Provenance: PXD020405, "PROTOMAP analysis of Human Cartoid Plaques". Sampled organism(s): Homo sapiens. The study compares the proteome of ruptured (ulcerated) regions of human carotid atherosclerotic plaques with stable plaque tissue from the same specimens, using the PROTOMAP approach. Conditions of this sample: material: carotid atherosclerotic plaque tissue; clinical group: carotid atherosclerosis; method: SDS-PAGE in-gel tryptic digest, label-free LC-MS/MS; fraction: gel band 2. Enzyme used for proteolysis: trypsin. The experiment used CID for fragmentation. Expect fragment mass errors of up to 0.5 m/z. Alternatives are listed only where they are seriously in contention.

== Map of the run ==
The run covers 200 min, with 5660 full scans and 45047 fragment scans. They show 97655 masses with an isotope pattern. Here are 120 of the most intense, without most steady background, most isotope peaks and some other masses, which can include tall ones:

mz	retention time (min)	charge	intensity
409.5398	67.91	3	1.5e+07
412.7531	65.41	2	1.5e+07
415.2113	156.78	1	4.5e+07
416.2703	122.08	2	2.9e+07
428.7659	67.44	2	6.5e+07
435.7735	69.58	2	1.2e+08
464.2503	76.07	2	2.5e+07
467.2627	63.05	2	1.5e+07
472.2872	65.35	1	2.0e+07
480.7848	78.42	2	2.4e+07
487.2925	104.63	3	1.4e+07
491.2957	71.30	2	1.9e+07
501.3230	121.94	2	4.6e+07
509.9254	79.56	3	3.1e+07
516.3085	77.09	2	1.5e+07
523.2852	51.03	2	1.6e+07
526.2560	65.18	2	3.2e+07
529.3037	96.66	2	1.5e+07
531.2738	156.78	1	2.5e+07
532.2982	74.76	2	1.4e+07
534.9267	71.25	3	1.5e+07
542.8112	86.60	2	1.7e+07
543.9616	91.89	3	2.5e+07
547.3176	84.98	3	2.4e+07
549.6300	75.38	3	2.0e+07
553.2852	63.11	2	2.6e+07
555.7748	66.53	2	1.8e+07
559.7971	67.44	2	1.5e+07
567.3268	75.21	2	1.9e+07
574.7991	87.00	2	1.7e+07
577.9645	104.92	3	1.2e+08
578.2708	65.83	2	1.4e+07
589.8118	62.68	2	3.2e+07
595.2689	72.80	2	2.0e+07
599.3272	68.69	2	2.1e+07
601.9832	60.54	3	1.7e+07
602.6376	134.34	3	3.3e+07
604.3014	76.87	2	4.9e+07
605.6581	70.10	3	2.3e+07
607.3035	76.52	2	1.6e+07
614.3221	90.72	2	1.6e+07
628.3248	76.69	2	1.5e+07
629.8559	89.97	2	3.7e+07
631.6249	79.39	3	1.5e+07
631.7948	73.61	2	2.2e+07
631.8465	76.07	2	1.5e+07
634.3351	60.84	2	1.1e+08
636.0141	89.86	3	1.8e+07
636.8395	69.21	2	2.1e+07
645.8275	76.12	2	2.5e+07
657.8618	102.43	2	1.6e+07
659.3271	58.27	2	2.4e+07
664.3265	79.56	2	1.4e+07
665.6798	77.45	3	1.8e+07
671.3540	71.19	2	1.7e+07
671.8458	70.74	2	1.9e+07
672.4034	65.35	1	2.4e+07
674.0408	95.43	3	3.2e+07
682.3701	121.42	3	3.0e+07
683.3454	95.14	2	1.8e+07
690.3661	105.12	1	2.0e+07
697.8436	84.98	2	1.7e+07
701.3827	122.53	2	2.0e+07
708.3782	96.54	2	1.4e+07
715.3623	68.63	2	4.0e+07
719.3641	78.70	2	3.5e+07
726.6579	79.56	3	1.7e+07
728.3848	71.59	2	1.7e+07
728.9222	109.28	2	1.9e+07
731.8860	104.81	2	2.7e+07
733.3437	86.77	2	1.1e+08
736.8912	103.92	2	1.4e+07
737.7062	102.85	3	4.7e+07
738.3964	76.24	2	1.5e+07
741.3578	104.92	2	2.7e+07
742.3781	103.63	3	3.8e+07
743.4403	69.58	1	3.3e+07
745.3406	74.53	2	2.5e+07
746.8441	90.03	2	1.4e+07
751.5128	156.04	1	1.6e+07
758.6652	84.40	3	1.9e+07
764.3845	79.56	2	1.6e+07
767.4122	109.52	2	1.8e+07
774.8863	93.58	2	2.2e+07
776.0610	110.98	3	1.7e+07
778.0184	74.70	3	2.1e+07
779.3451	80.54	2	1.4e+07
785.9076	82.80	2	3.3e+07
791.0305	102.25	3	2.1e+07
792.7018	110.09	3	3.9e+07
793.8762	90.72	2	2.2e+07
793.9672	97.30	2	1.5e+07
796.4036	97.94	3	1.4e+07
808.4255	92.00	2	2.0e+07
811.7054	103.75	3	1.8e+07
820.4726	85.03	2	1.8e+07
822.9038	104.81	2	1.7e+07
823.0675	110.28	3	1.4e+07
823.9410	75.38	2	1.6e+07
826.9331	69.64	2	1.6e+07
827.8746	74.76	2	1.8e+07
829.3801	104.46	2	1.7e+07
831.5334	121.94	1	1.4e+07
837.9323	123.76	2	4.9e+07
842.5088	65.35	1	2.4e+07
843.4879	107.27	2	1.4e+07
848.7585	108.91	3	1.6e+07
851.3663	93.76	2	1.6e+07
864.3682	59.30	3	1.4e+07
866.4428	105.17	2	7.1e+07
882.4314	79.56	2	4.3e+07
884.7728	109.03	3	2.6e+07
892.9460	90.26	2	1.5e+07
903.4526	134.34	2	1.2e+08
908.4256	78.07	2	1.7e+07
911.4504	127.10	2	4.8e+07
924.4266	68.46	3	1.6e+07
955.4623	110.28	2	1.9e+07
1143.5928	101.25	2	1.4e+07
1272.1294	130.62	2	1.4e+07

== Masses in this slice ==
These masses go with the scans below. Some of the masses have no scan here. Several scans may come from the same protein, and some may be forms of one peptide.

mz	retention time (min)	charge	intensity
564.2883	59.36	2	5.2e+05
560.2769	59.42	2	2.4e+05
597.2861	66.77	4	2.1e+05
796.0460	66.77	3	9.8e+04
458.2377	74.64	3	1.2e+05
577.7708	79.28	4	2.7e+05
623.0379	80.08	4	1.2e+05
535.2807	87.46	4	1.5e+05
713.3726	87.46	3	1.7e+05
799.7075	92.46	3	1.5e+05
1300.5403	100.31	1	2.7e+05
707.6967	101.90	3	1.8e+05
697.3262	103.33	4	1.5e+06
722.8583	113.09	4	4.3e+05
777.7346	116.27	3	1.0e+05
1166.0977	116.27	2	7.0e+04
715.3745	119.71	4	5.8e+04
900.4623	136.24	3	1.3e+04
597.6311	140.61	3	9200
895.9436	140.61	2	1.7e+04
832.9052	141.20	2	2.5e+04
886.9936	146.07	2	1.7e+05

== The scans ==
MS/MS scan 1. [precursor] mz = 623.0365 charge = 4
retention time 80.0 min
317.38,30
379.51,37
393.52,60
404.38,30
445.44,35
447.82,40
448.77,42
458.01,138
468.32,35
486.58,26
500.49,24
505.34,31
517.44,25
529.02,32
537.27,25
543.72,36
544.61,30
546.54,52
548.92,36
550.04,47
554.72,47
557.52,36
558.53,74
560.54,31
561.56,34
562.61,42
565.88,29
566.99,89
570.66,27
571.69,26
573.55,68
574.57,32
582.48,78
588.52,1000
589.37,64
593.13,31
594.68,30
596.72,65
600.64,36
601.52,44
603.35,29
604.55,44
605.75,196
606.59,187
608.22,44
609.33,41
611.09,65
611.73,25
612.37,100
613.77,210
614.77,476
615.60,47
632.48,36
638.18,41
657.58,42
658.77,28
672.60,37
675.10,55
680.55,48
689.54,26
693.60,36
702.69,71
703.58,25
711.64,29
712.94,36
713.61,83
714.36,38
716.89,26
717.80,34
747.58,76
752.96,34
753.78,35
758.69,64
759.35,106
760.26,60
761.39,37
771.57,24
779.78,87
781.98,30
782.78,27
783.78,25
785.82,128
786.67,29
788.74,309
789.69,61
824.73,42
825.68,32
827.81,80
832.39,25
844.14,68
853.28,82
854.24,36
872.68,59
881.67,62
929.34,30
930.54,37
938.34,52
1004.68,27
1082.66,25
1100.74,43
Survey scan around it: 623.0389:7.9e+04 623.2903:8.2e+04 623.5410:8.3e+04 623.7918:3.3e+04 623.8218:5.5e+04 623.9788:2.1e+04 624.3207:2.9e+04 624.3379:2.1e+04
Ions assigned:
* 458.01 = b8^2+
* 638.18 = b6
* 779.78 = y15-18^2+ or y15-17^2+
* 788.74 = y15^2+
* 853.28 = y16^2+
Sequence: SFSANMM(+15.99)EESEMC(+57.02)AVPGGLAKVK
Posterior probability: 65%
Other possibilities: SFSANM(+15.99)MEESEMC(+57.02)AVPGGLAKVK (prob. 20%)
The doubt is over which residue is modified.

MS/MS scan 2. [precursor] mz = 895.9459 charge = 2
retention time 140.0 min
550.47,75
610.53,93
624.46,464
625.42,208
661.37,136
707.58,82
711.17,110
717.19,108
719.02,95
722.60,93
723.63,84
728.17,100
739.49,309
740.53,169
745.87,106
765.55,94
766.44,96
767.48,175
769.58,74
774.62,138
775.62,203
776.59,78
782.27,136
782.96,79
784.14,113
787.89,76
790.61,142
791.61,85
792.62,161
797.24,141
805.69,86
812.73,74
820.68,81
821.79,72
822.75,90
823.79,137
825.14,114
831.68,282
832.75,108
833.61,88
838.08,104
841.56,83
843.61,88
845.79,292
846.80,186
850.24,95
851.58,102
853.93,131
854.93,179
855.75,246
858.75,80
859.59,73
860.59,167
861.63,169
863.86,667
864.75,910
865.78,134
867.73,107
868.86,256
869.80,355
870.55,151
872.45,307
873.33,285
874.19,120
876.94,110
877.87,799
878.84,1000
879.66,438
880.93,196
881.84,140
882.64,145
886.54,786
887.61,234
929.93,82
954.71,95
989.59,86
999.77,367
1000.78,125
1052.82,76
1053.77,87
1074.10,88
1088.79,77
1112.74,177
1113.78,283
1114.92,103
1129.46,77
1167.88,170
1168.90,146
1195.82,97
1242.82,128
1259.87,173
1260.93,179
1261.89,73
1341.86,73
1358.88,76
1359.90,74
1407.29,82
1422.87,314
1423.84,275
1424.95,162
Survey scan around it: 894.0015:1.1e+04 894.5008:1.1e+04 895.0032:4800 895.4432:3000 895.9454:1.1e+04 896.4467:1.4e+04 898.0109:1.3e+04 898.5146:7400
Ions assigned:
* 624.46 = y5
* 625.42 = y5 M+1
* 661.37 = b6-18
* 739.49 = y6
* 740.53 = y6 M+1
* 792.62 = b7
* 797.24 = y13^2+
* 845.79 = y14^2+
* 886.54 = y7
* 999.77 = y8
* 1000.78 = y8 M+1
* 1052.82 = b9
* 1112.74 = y9
* 1259.87 = y10
* 1422.87 = y11
* 1423.84 = y11 M+1
Sequence: TPGIYM(+15.99)LIFDNTFSR
Posterior probability: 99%

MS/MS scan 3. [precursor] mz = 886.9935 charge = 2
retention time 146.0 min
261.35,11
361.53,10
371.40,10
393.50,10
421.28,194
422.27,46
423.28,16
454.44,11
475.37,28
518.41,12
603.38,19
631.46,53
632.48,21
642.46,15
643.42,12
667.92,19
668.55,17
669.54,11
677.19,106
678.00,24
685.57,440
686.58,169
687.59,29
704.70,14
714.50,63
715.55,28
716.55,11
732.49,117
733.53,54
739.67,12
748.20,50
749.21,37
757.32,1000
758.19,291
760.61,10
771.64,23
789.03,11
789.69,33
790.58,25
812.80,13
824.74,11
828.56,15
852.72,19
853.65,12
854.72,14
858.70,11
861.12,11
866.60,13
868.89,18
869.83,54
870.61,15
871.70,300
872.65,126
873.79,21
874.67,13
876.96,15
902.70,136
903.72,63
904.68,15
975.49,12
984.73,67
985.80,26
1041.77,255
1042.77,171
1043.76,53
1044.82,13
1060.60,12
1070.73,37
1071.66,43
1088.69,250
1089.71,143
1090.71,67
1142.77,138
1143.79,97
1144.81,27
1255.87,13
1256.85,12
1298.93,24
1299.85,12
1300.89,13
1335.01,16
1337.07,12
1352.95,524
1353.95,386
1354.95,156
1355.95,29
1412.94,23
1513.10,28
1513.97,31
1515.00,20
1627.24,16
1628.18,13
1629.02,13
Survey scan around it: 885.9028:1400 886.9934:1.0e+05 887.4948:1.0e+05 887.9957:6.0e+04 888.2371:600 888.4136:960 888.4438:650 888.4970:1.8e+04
Ions assigned:
* 421.28 = b3
* 422.27 = b3 M+1
* 475.37 = y4
* 631.46 = b5
* 632.48 = b5 M+1
* 677.19 = y12^2+
* 685.57 = y6
* 686.58 = y6 M+1
* 714.50 = b6-18
* 715.55 = b6-18 M+1
* 732.49 = b6
* 733.53 = b6 M+1
* 748.20 = y13-18^2+
* 757.32 = y13^2+
* 771.64 = b7-18
* 789.69 = b7
* 871.70 = y7
* 872.65 = y7 M+1
* 902.70 = b8
* 903.72 = b8 M+1
* 984.73 = y8
* 985.80 = y8 M+1
* 1041.77 = y9
* 1042.77 = y9 M+1
* 1070.73 = b9-18
* 1071.66 = b9-17
* 1088.69 = b9
* 1089.71 = b9 M+1
* 1142.77 = y10
* 1143.79 = y10 M+1
* 1298.93 = b11
* 1299.85 = b11 M+1
* 1352.95 = y12
* 1353.95 = y12 M+1
* 1412.94 = b12
* 1513.10 = y13
* 1513.97 = b13
* 1515.00 = b13 M+1
Sequence: FIC(+57.02)PLTGLWPINTLK
Posterior probability: 99%

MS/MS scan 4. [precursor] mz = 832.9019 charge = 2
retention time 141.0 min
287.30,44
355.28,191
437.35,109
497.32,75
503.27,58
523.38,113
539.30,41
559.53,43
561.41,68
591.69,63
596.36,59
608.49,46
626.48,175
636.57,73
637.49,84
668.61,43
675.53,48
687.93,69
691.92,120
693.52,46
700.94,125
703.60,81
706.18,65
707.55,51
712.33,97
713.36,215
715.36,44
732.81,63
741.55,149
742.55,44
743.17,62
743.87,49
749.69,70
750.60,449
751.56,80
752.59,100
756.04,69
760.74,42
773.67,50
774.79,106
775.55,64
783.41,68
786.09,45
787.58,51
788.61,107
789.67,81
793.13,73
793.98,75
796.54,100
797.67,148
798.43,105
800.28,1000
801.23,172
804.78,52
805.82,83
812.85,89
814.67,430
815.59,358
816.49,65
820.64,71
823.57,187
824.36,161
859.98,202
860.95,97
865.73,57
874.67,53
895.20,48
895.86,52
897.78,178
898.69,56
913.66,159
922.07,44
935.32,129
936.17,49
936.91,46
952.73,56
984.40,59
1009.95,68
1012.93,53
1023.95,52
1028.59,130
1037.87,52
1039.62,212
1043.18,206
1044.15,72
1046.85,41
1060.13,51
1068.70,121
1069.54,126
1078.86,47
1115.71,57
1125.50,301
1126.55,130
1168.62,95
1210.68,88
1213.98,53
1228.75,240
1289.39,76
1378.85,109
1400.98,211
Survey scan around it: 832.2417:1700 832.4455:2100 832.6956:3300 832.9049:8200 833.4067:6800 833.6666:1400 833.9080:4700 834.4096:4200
Ions assigned:
* 287.30 = b3
* 437.35 = y4
* 497.32 = b5
* 608.49 = b6-18
* 626.48 = b6
* 637.49 = y6
* 713.36 = b7
* 752.59 = y7
* 783.41 = b8-17
* 800.28 = b8
* 801.23 = b8 M+1
* 913.66 = b9
* 952.73 = y9
* 1028.59 = b10
* 1039.62 = y10
* 1115.71 = b11
* 1168.62 = y11
* 1210.68 = b12-18
* 1228.75 = b12
* 1378.85 = y13
* 1400.98 = b14
Sequence: SQAPLESSLDSLGDVF
Posterior probability: 99%

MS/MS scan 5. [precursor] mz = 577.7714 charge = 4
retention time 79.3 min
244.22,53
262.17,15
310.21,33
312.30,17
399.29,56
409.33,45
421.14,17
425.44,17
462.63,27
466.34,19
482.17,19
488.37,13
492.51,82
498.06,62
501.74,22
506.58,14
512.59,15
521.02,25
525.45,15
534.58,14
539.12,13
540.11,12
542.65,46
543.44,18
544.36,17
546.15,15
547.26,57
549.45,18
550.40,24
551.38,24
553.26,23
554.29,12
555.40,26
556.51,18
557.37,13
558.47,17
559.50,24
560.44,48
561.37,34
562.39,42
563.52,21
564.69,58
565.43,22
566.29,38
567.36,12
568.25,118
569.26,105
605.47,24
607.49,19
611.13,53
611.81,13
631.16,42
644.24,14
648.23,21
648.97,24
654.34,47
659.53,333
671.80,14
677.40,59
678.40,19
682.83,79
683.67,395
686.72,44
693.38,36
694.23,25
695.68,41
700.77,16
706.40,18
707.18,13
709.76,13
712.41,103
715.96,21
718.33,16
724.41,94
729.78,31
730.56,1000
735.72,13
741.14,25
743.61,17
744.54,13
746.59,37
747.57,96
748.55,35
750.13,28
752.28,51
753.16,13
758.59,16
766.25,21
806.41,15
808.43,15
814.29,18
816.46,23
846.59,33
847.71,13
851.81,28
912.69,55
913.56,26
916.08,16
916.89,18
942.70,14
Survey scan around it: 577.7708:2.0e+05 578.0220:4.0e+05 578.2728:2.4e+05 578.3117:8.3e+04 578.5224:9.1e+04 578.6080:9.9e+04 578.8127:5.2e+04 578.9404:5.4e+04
Ions assigned:
* 568.25 = y14^3+
* 712.41 = y18^3+ or b18^3+
Sequence: C(+71.04)SSEEAQLEHAELQEQLHR
Posterior probability: 70%

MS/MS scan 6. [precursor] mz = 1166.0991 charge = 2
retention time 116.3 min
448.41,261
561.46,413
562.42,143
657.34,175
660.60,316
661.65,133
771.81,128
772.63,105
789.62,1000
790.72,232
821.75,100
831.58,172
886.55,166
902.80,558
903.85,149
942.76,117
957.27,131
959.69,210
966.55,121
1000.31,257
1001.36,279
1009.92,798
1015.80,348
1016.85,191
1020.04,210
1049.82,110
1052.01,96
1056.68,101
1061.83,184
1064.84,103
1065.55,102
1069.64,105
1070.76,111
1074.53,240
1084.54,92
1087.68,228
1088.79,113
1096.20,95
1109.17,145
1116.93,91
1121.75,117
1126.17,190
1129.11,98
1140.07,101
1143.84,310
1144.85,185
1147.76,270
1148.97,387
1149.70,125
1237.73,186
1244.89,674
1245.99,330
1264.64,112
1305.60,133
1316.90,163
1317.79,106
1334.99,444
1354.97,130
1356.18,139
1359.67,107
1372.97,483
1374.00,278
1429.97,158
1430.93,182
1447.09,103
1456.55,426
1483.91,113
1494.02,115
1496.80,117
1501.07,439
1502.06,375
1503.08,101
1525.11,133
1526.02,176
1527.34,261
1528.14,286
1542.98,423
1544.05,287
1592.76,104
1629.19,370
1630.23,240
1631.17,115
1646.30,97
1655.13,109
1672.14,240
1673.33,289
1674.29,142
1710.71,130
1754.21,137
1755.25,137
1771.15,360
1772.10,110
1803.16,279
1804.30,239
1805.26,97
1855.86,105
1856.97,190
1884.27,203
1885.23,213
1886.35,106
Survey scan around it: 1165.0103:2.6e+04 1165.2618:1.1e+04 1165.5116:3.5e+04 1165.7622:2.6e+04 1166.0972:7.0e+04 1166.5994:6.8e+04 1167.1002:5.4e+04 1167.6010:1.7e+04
Ions assigned:
* 448.41 = y4
* 561.46 = y5
* 562.42 = y5 M+1
* 660.60 = y6
* 661.65 = y6 M+1
* 789.62 = y7
* 790.72 = y7 M+1
* 831.58 = b7
* 902.80 = y8
* 903.85 = y8 M+1
* 959.69 = b8
* 1009.92 = y17^2+
* 1015.80 = y9
* 1016.85 = y9 M+1
* 1069.64 = b9-18
* 1087.68 = b9
* 1088.79 = b9 M+1
* 1143.84 = y10
* 1144.85 = y10 M+1
* 1244.89 = y11
* 1245.99 = y11 M+1
* 1316.90 = b11
* 1317.79 = b11 M+1
* 1354.97 = y12-18
* 1372.97 = y12
* 1374.00 = y12 M+1
* 1429.97 = b12
* 1501.07 = y13
* 1502.06 = y13 M+1
* 1526.02 = b13-17
* 1542.98 = b13
* 1544.05 = b13 M+1
* 1629.19 = y14
* 1630.23 = y14 M+1
* 1672.14 = b14
* 1673.33 = b14 M+1
* 1771.15 = b15
* 1772.10 = b15 M+1
* 1803.16 = y15
* 1804.30 = y15 M+1
* 1884.27 = b16
* 1885.23 = b16 M+1
Sequence: ALESQC(+71.04)QQQTQLIEVLTAEK
Posterior probability: 85%

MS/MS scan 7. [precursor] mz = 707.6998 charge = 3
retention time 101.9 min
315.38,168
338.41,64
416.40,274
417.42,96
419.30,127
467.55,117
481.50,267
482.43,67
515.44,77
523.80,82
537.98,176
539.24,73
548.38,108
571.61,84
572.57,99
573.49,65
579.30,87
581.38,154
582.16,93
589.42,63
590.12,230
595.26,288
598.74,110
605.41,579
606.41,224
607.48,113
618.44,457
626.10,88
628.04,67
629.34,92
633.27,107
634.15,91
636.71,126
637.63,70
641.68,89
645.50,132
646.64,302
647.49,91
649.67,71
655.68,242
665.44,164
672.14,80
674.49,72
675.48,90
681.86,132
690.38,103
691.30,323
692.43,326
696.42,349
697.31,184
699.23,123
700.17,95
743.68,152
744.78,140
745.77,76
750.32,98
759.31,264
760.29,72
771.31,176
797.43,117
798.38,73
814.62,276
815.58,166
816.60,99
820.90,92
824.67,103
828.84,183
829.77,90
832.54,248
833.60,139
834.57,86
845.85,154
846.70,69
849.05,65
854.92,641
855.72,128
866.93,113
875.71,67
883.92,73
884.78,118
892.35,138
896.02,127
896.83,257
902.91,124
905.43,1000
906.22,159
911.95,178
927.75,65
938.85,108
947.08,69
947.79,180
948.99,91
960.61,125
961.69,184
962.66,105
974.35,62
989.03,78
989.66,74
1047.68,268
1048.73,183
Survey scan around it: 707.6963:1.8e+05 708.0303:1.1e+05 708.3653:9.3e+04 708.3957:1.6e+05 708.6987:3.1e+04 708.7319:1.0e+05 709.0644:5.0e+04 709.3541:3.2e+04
Ions assigned:
* 338.41 = b3
* 515.44 = y9-18^2+
* 537.98 = b9^2+
* 548.38 = y4
* 581.38 = b5 or b10^2+
* 605.41 = y5
* 606.41 = y5 M+1
* 645.50 = b11^2+
* 649.67 = y11^2+
* 692.43 = b6-17
* 759.31 = b13^2+
* 771.31 = y13^2+
* 828.84 = y14^2+
* 832.54 = y7
* 833.60 = y7 M+1
* 960.61 = y8
* 961.69 = b8
* 962.66 = b8 M+1
* 974.35 = b17^2+
* 1047.68 = y9
* 1048.73 = y9 M+1
Sequence: (-17.03)-QLIQDKDHLSQQVGMLER
Posterior probability: 99%

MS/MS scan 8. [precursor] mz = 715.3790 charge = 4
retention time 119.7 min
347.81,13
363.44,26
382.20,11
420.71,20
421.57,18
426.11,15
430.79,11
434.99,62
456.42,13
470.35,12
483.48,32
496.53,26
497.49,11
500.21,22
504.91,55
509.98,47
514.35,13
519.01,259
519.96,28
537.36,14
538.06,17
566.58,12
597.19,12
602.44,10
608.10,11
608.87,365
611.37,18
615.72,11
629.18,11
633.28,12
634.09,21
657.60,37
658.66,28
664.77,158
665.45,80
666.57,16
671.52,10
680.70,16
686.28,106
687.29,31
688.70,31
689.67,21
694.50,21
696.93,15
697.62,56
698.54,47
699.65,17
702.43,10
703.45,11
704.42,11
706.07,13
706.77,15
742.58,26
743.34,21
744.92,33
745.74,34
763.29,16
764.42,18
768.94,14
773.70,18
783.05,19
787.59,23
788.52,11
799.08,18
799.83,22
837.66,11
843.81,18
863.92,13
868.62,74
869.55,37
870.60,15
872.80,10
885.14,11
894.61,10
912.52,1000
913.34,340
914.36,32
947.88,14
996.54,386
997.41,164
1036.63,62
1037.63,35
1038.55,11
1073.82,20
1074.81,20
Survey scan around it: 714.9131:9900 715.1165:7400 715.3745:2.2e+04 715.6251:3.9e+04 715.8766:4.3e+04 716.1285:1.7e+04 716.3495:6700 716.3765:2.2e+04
Ions assigned:
* 500.21 = b4
* 519.01 = b9^2+
* 664.77 = y19^3+
* 686.28 = y13^2+
* 742.58 = y14^2+
* 744.92 = b13^2+
* 912.52 = y17^2+
* 996.54 = y19^2+
* 1036.63 = b9
* 1037.63 = b9 M+1
Sequence: THTC(+57.02)PPC(+71.04)PAPELLGGPSVFLFPPKPK
Posterior probability: 90%

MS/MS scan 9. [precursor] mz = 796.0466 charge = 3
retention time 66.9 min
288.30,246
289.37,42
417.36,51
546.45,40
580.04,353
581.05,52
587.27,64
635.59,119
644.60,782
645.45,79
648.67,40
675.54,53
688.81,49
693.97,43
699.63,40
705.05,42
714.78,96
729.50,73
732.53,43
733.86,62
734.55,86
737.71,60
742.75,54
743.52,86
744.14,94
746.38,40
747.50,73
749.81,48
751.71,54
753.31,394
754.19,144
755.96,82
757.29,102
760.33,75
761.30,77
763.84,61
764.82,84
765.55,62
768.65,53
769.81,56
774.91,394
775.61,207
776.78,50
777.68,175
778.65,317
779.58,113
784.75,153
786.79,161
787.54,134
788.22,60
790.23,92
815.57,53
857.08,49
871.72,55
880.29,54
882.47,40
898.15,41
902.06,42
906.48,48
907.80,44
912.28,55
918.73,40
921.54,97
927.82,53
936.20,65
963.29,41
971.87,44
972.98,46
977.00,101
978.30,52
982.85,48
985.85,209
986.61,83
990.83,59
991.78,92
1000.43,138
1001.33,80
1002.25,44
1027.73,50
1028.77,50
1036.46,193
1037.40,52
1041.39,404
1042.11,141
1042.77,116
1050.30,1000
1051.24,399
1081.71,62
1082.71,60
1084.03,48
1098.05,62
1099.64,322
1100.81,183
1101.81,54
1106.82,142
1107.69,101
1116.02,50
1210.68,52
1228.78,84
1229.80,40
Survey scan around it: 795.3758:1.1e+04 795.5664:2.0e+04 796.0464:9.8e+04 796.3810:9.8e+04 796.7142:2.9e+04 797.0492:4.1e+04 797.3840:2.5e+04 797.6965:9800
Ions assigned:
* 288.30 = y2
* 417.36 = y3
* 580.04 = y9^2+
* 644.60 = y10^2+
* 714.78 = b13^2+
* 753.31 = y19^3+
* 757.29 = b7
* 778.65 = b14^2+
* 790.23 = parent-18^3+
* 815.57 = y13^2+
* 985.85 = b17^2+
* 1050.30 = b18^2+
* 1099.64 = b10
* 1106.82 = b19^2+
Sequence: EGALQEERADEAQQREEELR
Posterior probability: 99%

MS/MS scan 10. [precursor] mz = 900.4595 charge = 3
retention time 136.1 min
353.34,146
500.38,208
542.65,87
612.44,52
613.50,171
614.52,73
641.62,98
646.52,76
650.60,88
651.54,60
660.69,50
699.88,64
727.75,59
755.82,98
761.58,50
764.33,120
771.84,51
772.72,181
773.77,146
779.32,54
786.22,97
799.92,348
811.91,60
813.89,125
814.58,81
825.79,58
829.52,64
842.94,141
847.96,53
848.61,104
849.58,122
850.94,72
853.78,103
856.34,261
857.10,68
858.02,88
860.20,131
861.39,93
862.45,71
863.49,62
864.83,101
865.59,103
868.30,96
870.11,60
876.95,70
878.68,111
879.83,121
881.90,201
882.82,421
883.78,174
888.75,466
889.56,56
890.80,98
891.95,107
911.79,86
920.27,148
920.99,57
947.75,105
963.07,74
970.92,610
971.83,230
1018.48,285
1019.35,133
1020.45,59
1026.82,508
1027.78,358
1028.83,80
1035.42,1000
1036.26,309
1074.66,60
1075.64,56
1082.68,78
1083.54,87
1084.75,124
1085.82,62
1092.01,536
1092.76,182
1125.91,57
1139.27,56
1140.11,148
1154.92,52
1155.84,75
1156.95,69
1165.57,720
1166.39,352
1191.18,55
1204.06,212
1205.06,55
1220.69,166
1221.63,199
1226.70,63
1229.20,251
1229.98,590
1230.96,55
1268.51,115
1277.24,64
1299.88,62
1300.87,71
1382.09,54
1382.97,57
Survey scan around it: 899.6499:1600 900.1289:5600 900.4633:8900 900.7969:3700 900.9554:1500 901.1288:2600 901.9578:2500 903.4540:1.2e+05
Ions assigned:
* 612.44 = b5-18
* 646.52 = y5
* 650.60 = y11^2+
* 699.88 = y12^2+
* 764.33 = y13^2+
* 799.92 = y14^2+
* 856.34 = y15^2+
* 858.02 = y22^3+
* 876.95 = b15^2+
* 970.92 = y17^2+
* 1018.48 = b18-18^2+
* 1035.42 = y18^2+
* 1092.01 = y19^2+
* 1165.57 = y20^2+
* 1204.06 = b21-18^2+
* 1229.98 = y21^2+
Sequence: QLQFLETQLAQ(+0.98)VSQHVSDLEEQK
Posterior probability: 85%
Other possibilities: QLQFLETQLAQVSQ(+0.98)HVSDLEEQK (prob. 15%)
The doubt is over which residue is modified.

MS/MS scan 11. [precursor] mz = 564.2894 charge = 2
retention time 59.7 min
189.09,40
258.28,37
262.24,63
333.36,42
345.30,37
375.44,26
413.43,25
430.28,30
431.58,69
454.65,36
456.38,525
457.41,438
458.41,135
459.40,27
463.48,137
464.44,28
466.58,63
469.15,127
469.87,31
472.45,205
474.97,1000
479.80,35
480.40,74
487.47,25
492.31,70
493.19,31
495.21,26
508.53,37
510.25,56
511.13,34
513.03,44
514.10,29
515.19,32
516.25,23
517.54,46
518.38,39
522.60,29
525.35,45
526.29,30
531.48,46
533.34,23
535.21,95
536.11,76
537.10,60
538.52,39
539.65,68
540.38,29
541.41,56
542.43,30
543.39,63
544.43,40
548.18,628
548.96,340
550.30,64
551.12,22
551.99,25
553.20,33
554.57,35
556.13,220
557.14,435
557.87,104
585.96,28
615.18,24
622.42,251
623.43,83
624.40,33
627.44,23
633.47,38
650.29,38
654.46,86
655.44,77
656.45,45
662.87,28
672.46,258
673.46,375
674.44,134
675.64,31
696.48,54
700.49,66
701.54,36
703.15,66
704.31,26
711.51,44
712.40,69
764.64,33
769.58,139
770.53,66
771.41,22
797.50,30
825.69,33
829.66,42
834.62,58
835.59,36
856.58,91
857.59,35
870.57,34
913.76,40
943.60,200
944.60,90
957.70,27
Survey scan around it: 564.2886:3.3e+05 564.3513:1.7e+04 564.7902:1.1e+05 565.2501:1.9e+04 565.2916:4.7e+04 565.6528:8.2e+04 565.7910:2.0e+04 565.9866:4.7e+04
Ions assigned:
* 456.38 = b5
* 472.45 = y4
* 543.39 = y5
* 654.46 = y6-18
* 672.46 = y6
* 769.58 = y7
* 770.53 = y7 M+1
* 856.58 = b9
* 857.59 = b9 M+1
Sequence: ESAAPEALSPR
Posterior probability: 90%

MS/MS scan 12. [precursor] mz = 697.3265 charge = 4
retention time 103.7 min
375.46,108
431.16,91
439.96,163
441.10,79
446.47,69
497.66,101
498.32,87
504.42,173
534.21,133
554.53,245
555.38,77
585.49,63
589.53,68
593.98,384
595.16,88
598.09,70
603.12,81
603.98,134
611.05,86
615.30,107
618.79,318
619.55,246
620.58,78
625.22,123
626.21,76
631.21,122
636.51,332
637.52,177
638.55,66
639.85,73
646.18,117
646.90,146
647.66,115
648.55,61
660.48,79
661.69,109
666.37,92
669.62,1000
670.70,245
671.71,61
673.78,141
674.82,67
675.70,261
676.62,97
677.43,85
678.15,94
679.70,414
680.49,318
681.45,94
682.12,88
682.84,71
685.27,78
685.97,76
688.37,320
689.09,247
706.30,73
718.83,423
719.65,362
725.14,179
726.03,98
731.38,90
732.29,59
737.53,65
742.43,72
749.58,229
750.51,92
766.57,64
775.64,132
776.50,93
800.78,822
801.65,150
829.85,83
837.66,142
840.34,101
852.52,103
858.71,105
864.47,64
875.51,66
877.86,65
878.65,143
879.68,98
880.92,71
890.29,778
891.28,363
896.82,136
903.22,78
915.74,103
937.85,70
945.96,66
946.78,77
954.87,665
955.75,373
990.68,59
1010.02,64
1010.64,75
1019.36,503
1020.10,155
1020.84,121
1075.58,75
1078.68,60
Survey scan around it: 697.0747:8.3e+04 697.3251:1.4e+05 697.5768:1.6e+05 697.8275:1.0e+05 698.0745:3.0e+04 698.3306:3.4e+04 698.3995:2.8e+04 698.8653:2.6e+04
Ions assigned: none made
Sequence: not identified

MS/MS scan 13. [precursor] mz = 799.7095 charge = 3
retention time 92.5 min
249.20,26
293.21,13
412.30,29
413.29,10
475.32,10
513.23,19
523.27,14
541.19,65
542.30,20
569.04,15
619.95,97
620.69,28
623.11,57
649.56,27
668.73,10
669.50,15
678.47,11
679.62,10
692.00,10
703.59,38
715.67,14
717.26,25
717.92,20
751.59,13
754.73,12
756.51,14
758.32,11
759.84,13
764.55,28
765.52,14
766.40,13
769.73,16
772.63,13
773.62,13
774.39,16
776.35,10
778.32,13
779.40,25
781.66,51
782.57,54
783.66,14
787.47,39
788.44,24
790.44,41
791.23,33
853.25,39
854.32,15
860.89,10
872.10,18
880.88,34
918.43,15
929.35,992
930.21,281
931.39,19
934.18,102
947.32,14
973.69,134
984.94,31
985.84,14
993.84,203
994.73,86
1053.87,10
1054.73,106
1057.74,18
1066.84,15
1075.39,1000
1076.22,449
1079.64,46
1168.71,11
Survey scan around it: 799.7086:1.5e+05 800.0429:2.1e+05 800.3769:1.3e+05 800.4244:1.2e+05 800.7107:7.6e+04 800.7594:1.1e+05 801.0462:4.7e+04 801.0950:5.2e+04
Ions assigned:
* 249.20 = b2
* 412.30 = b3
* 413.29 = b3 M+1
* 541.19 = b4
* 542.30 = b4 M+1
* 619.95 = y16^3+
* 717.26 = y18^3+
* 929.35 = y16^2+
* 993.84 = y17^2+
* 1075.39 = y18^2+
Sequence: TFYEPGEE(+14.02)ITYSC(+57.02)KPGYVSR
Posterior probability: 30%
Other possibilities: TFYEPGE(+14.02)EITYSC(+57.02)KPGYVSR (prob. 5%)
The doubt is over which residue is modified.

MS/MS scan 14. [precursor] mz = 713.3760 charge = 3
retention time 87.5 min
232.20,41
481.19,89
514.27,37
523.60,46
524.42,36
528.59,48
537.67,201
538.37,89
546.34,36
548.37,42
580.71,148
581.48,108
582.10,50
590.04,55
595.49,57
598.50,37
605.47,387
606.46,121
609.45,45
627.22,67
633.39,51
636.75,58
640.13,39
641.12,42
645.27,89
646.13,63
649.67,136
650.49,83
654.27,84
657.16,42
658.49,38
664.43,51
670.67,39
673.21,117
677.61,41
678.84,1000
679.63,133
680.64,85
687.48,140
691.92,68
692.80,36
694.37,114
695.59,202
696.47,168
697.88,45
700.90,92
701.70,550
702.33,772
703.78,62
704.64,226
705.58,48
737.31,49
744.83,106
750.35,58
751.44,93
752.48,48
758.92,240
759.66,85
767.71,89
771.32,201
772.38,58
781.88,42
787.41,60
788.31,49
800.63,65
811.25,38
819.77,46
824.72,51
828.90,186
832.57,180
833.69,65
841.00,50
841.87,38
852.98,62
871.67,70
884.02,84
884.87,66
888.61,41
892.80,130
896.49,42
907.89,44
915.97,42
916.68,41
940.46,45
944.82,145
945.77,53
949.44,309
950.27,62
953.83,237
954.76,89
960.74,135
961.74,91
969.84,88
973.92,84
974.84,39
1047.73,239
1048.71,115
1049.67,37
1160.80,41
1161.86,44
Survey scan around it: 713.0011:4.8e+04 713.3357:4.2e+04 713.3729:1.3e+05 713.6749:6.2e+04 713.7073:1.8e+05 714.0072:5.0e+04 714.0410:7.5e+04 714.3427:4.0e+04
Relative to scan 7, this peptide measures about 17.03 Da heavier. The peaks in common include scan 7's y4, y5, y7, y8, y9, y11^2+, y13^2+ and y14^2+. Shifted by that mass, divided by the ion's charge: that scan's b11^2+ to 654.27, b13^2+ to 767.71.
Ions assigned:
* 537.67 = b9-18^2+
* 548.37 = y4
* 598.50 = b5
* 605.47 = y5
* 606.46 = y5 M+1
* 649.67 = y11^2+
* 654.27 = b11^2+
* 687.48 = y6-17
* 704.64 = y6
* 705.58 = y6 M+1
* 767.71 = b13^2+
* 771.32 = y13^2+
* 828.90 = y14^2+
* 832.57 = y7
* 833.69 = y7 M+1
* 892.80 = y15^2+
* 949.44 = y16^2+
* 960.74 = y8
* 961.74 = y8 M+1
* 1047.73 = y9
* 1048.71 = y9 M+1
Sequence: QLIQDKDHLSQQVGMLER
Posterior probability: 99%

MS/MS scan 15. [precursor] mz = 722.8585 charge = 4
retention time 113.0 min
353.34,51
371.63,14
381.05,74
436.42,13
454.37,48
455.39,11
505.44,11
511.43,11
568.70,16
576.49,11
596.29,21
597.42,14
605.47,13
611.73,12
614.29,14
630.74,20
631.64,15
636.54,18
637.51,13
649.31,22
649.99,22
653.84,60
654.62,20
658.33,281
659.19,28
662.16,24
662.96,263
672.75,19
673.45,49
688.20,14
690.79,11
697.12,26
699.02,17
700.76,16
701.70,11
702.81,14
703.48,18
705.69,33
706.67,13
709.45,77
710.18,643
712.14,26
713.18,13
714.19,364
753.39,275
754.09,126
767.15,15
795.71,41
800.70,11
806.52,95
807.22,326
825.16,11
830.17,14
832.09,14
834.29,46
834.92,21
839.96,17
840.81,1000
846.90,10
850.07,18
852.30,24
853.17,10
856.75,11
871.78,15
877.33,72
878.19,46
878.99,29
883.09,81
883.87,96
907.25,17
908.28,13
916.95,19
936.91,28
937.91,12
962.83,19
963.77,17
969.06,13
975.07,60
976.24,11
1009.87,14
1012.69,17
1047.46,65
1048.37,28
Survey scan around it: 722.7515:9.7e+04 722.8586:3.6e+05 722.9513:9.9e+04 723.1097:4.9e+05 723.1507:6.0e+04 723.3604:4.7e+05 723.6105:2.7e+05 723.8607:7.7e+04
Ions assigned: none made
Sequence: no peptide assigned

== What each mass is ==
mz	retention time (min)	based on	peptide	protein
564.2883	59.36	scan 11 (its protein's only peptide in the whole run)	ESAAPEALSPR	TTC12 (rests on one peptide)
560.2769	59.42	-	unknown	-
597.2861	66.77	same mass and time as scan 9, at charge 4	EGALQEERADEAQQREEELR	FYCO1
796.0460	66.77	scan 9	EGALQEERADEAQQREEELR	FYCO1
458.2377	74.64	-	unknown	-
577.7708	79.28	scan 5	C(+71.04)SSEEAQLEHAELQEQLHR (uncertain)	FYCO1, if the peptide is right
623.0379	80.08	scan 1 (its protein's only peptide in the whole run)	SFSANMM(+15.99)EESEMC(+57.02)AVPGGLAKVK (site uncertain)	XIRP2 (rests on one peptide)
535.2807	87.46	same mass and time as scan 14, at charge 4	QLIQDKDHLSQQVGMLER	FYCO1
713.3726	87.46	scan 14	QLIQDKDHLSQQVGMLER	FYCO1
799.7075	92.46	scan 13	TFYEPGEE(+14.02)ITYSC(+57.02)KPGYVSR (only a guess)	APOH, if the peptide is right
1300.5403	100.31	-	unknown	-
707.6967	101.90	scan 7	(-17.03)-QLIQDKDHLSQQVGMLER	FYCO1
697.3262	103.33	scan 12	unknown	-
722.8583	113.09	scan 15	unknown	-
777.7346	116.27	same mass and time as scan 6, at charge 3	ALESQC(+71.04)QQQTQLIEVLTAEK	FYCO1
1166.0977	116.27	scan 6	ALESQC(+71.04)QQQTQLIEVLTAEK	FYCO1
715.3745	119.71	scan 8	THTC(+57.02)PPC(+71.04)PAPELLGGPSVFLFPPKPK	Immunoglobulin gamma-1 heavy chain (P0DOX5) (or a close relative)
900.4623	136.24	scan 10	QLQFLETQLAQ(+0.98)VSQHVSDLEEQK (site uncertain)	FYCO1
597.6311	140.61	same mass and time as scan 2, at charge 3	TPGIYM(+15.99)LIFDNTFSR	FYCO1
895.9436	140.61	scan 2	TPGIYM(+15.99)LIFDNTFSR	FYCO1
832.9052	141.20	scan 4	SQAPLESSLDSLGDVF	NUMA1
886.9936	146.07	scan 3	FIC(+57.02)PLTGLWPINTLK	APOH

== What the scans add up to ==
- Scans 2, 6, 7, 9, 10 and 14: 5 peptides of FYVE and coiled-coil domain-containing protein 1 (FYCO1, Q9BQS8). These scans cover residues 514-536, 538-555, 732-751, 852-871 and 1440-1454 of its 1478 residues. Scan 5 may belong here too.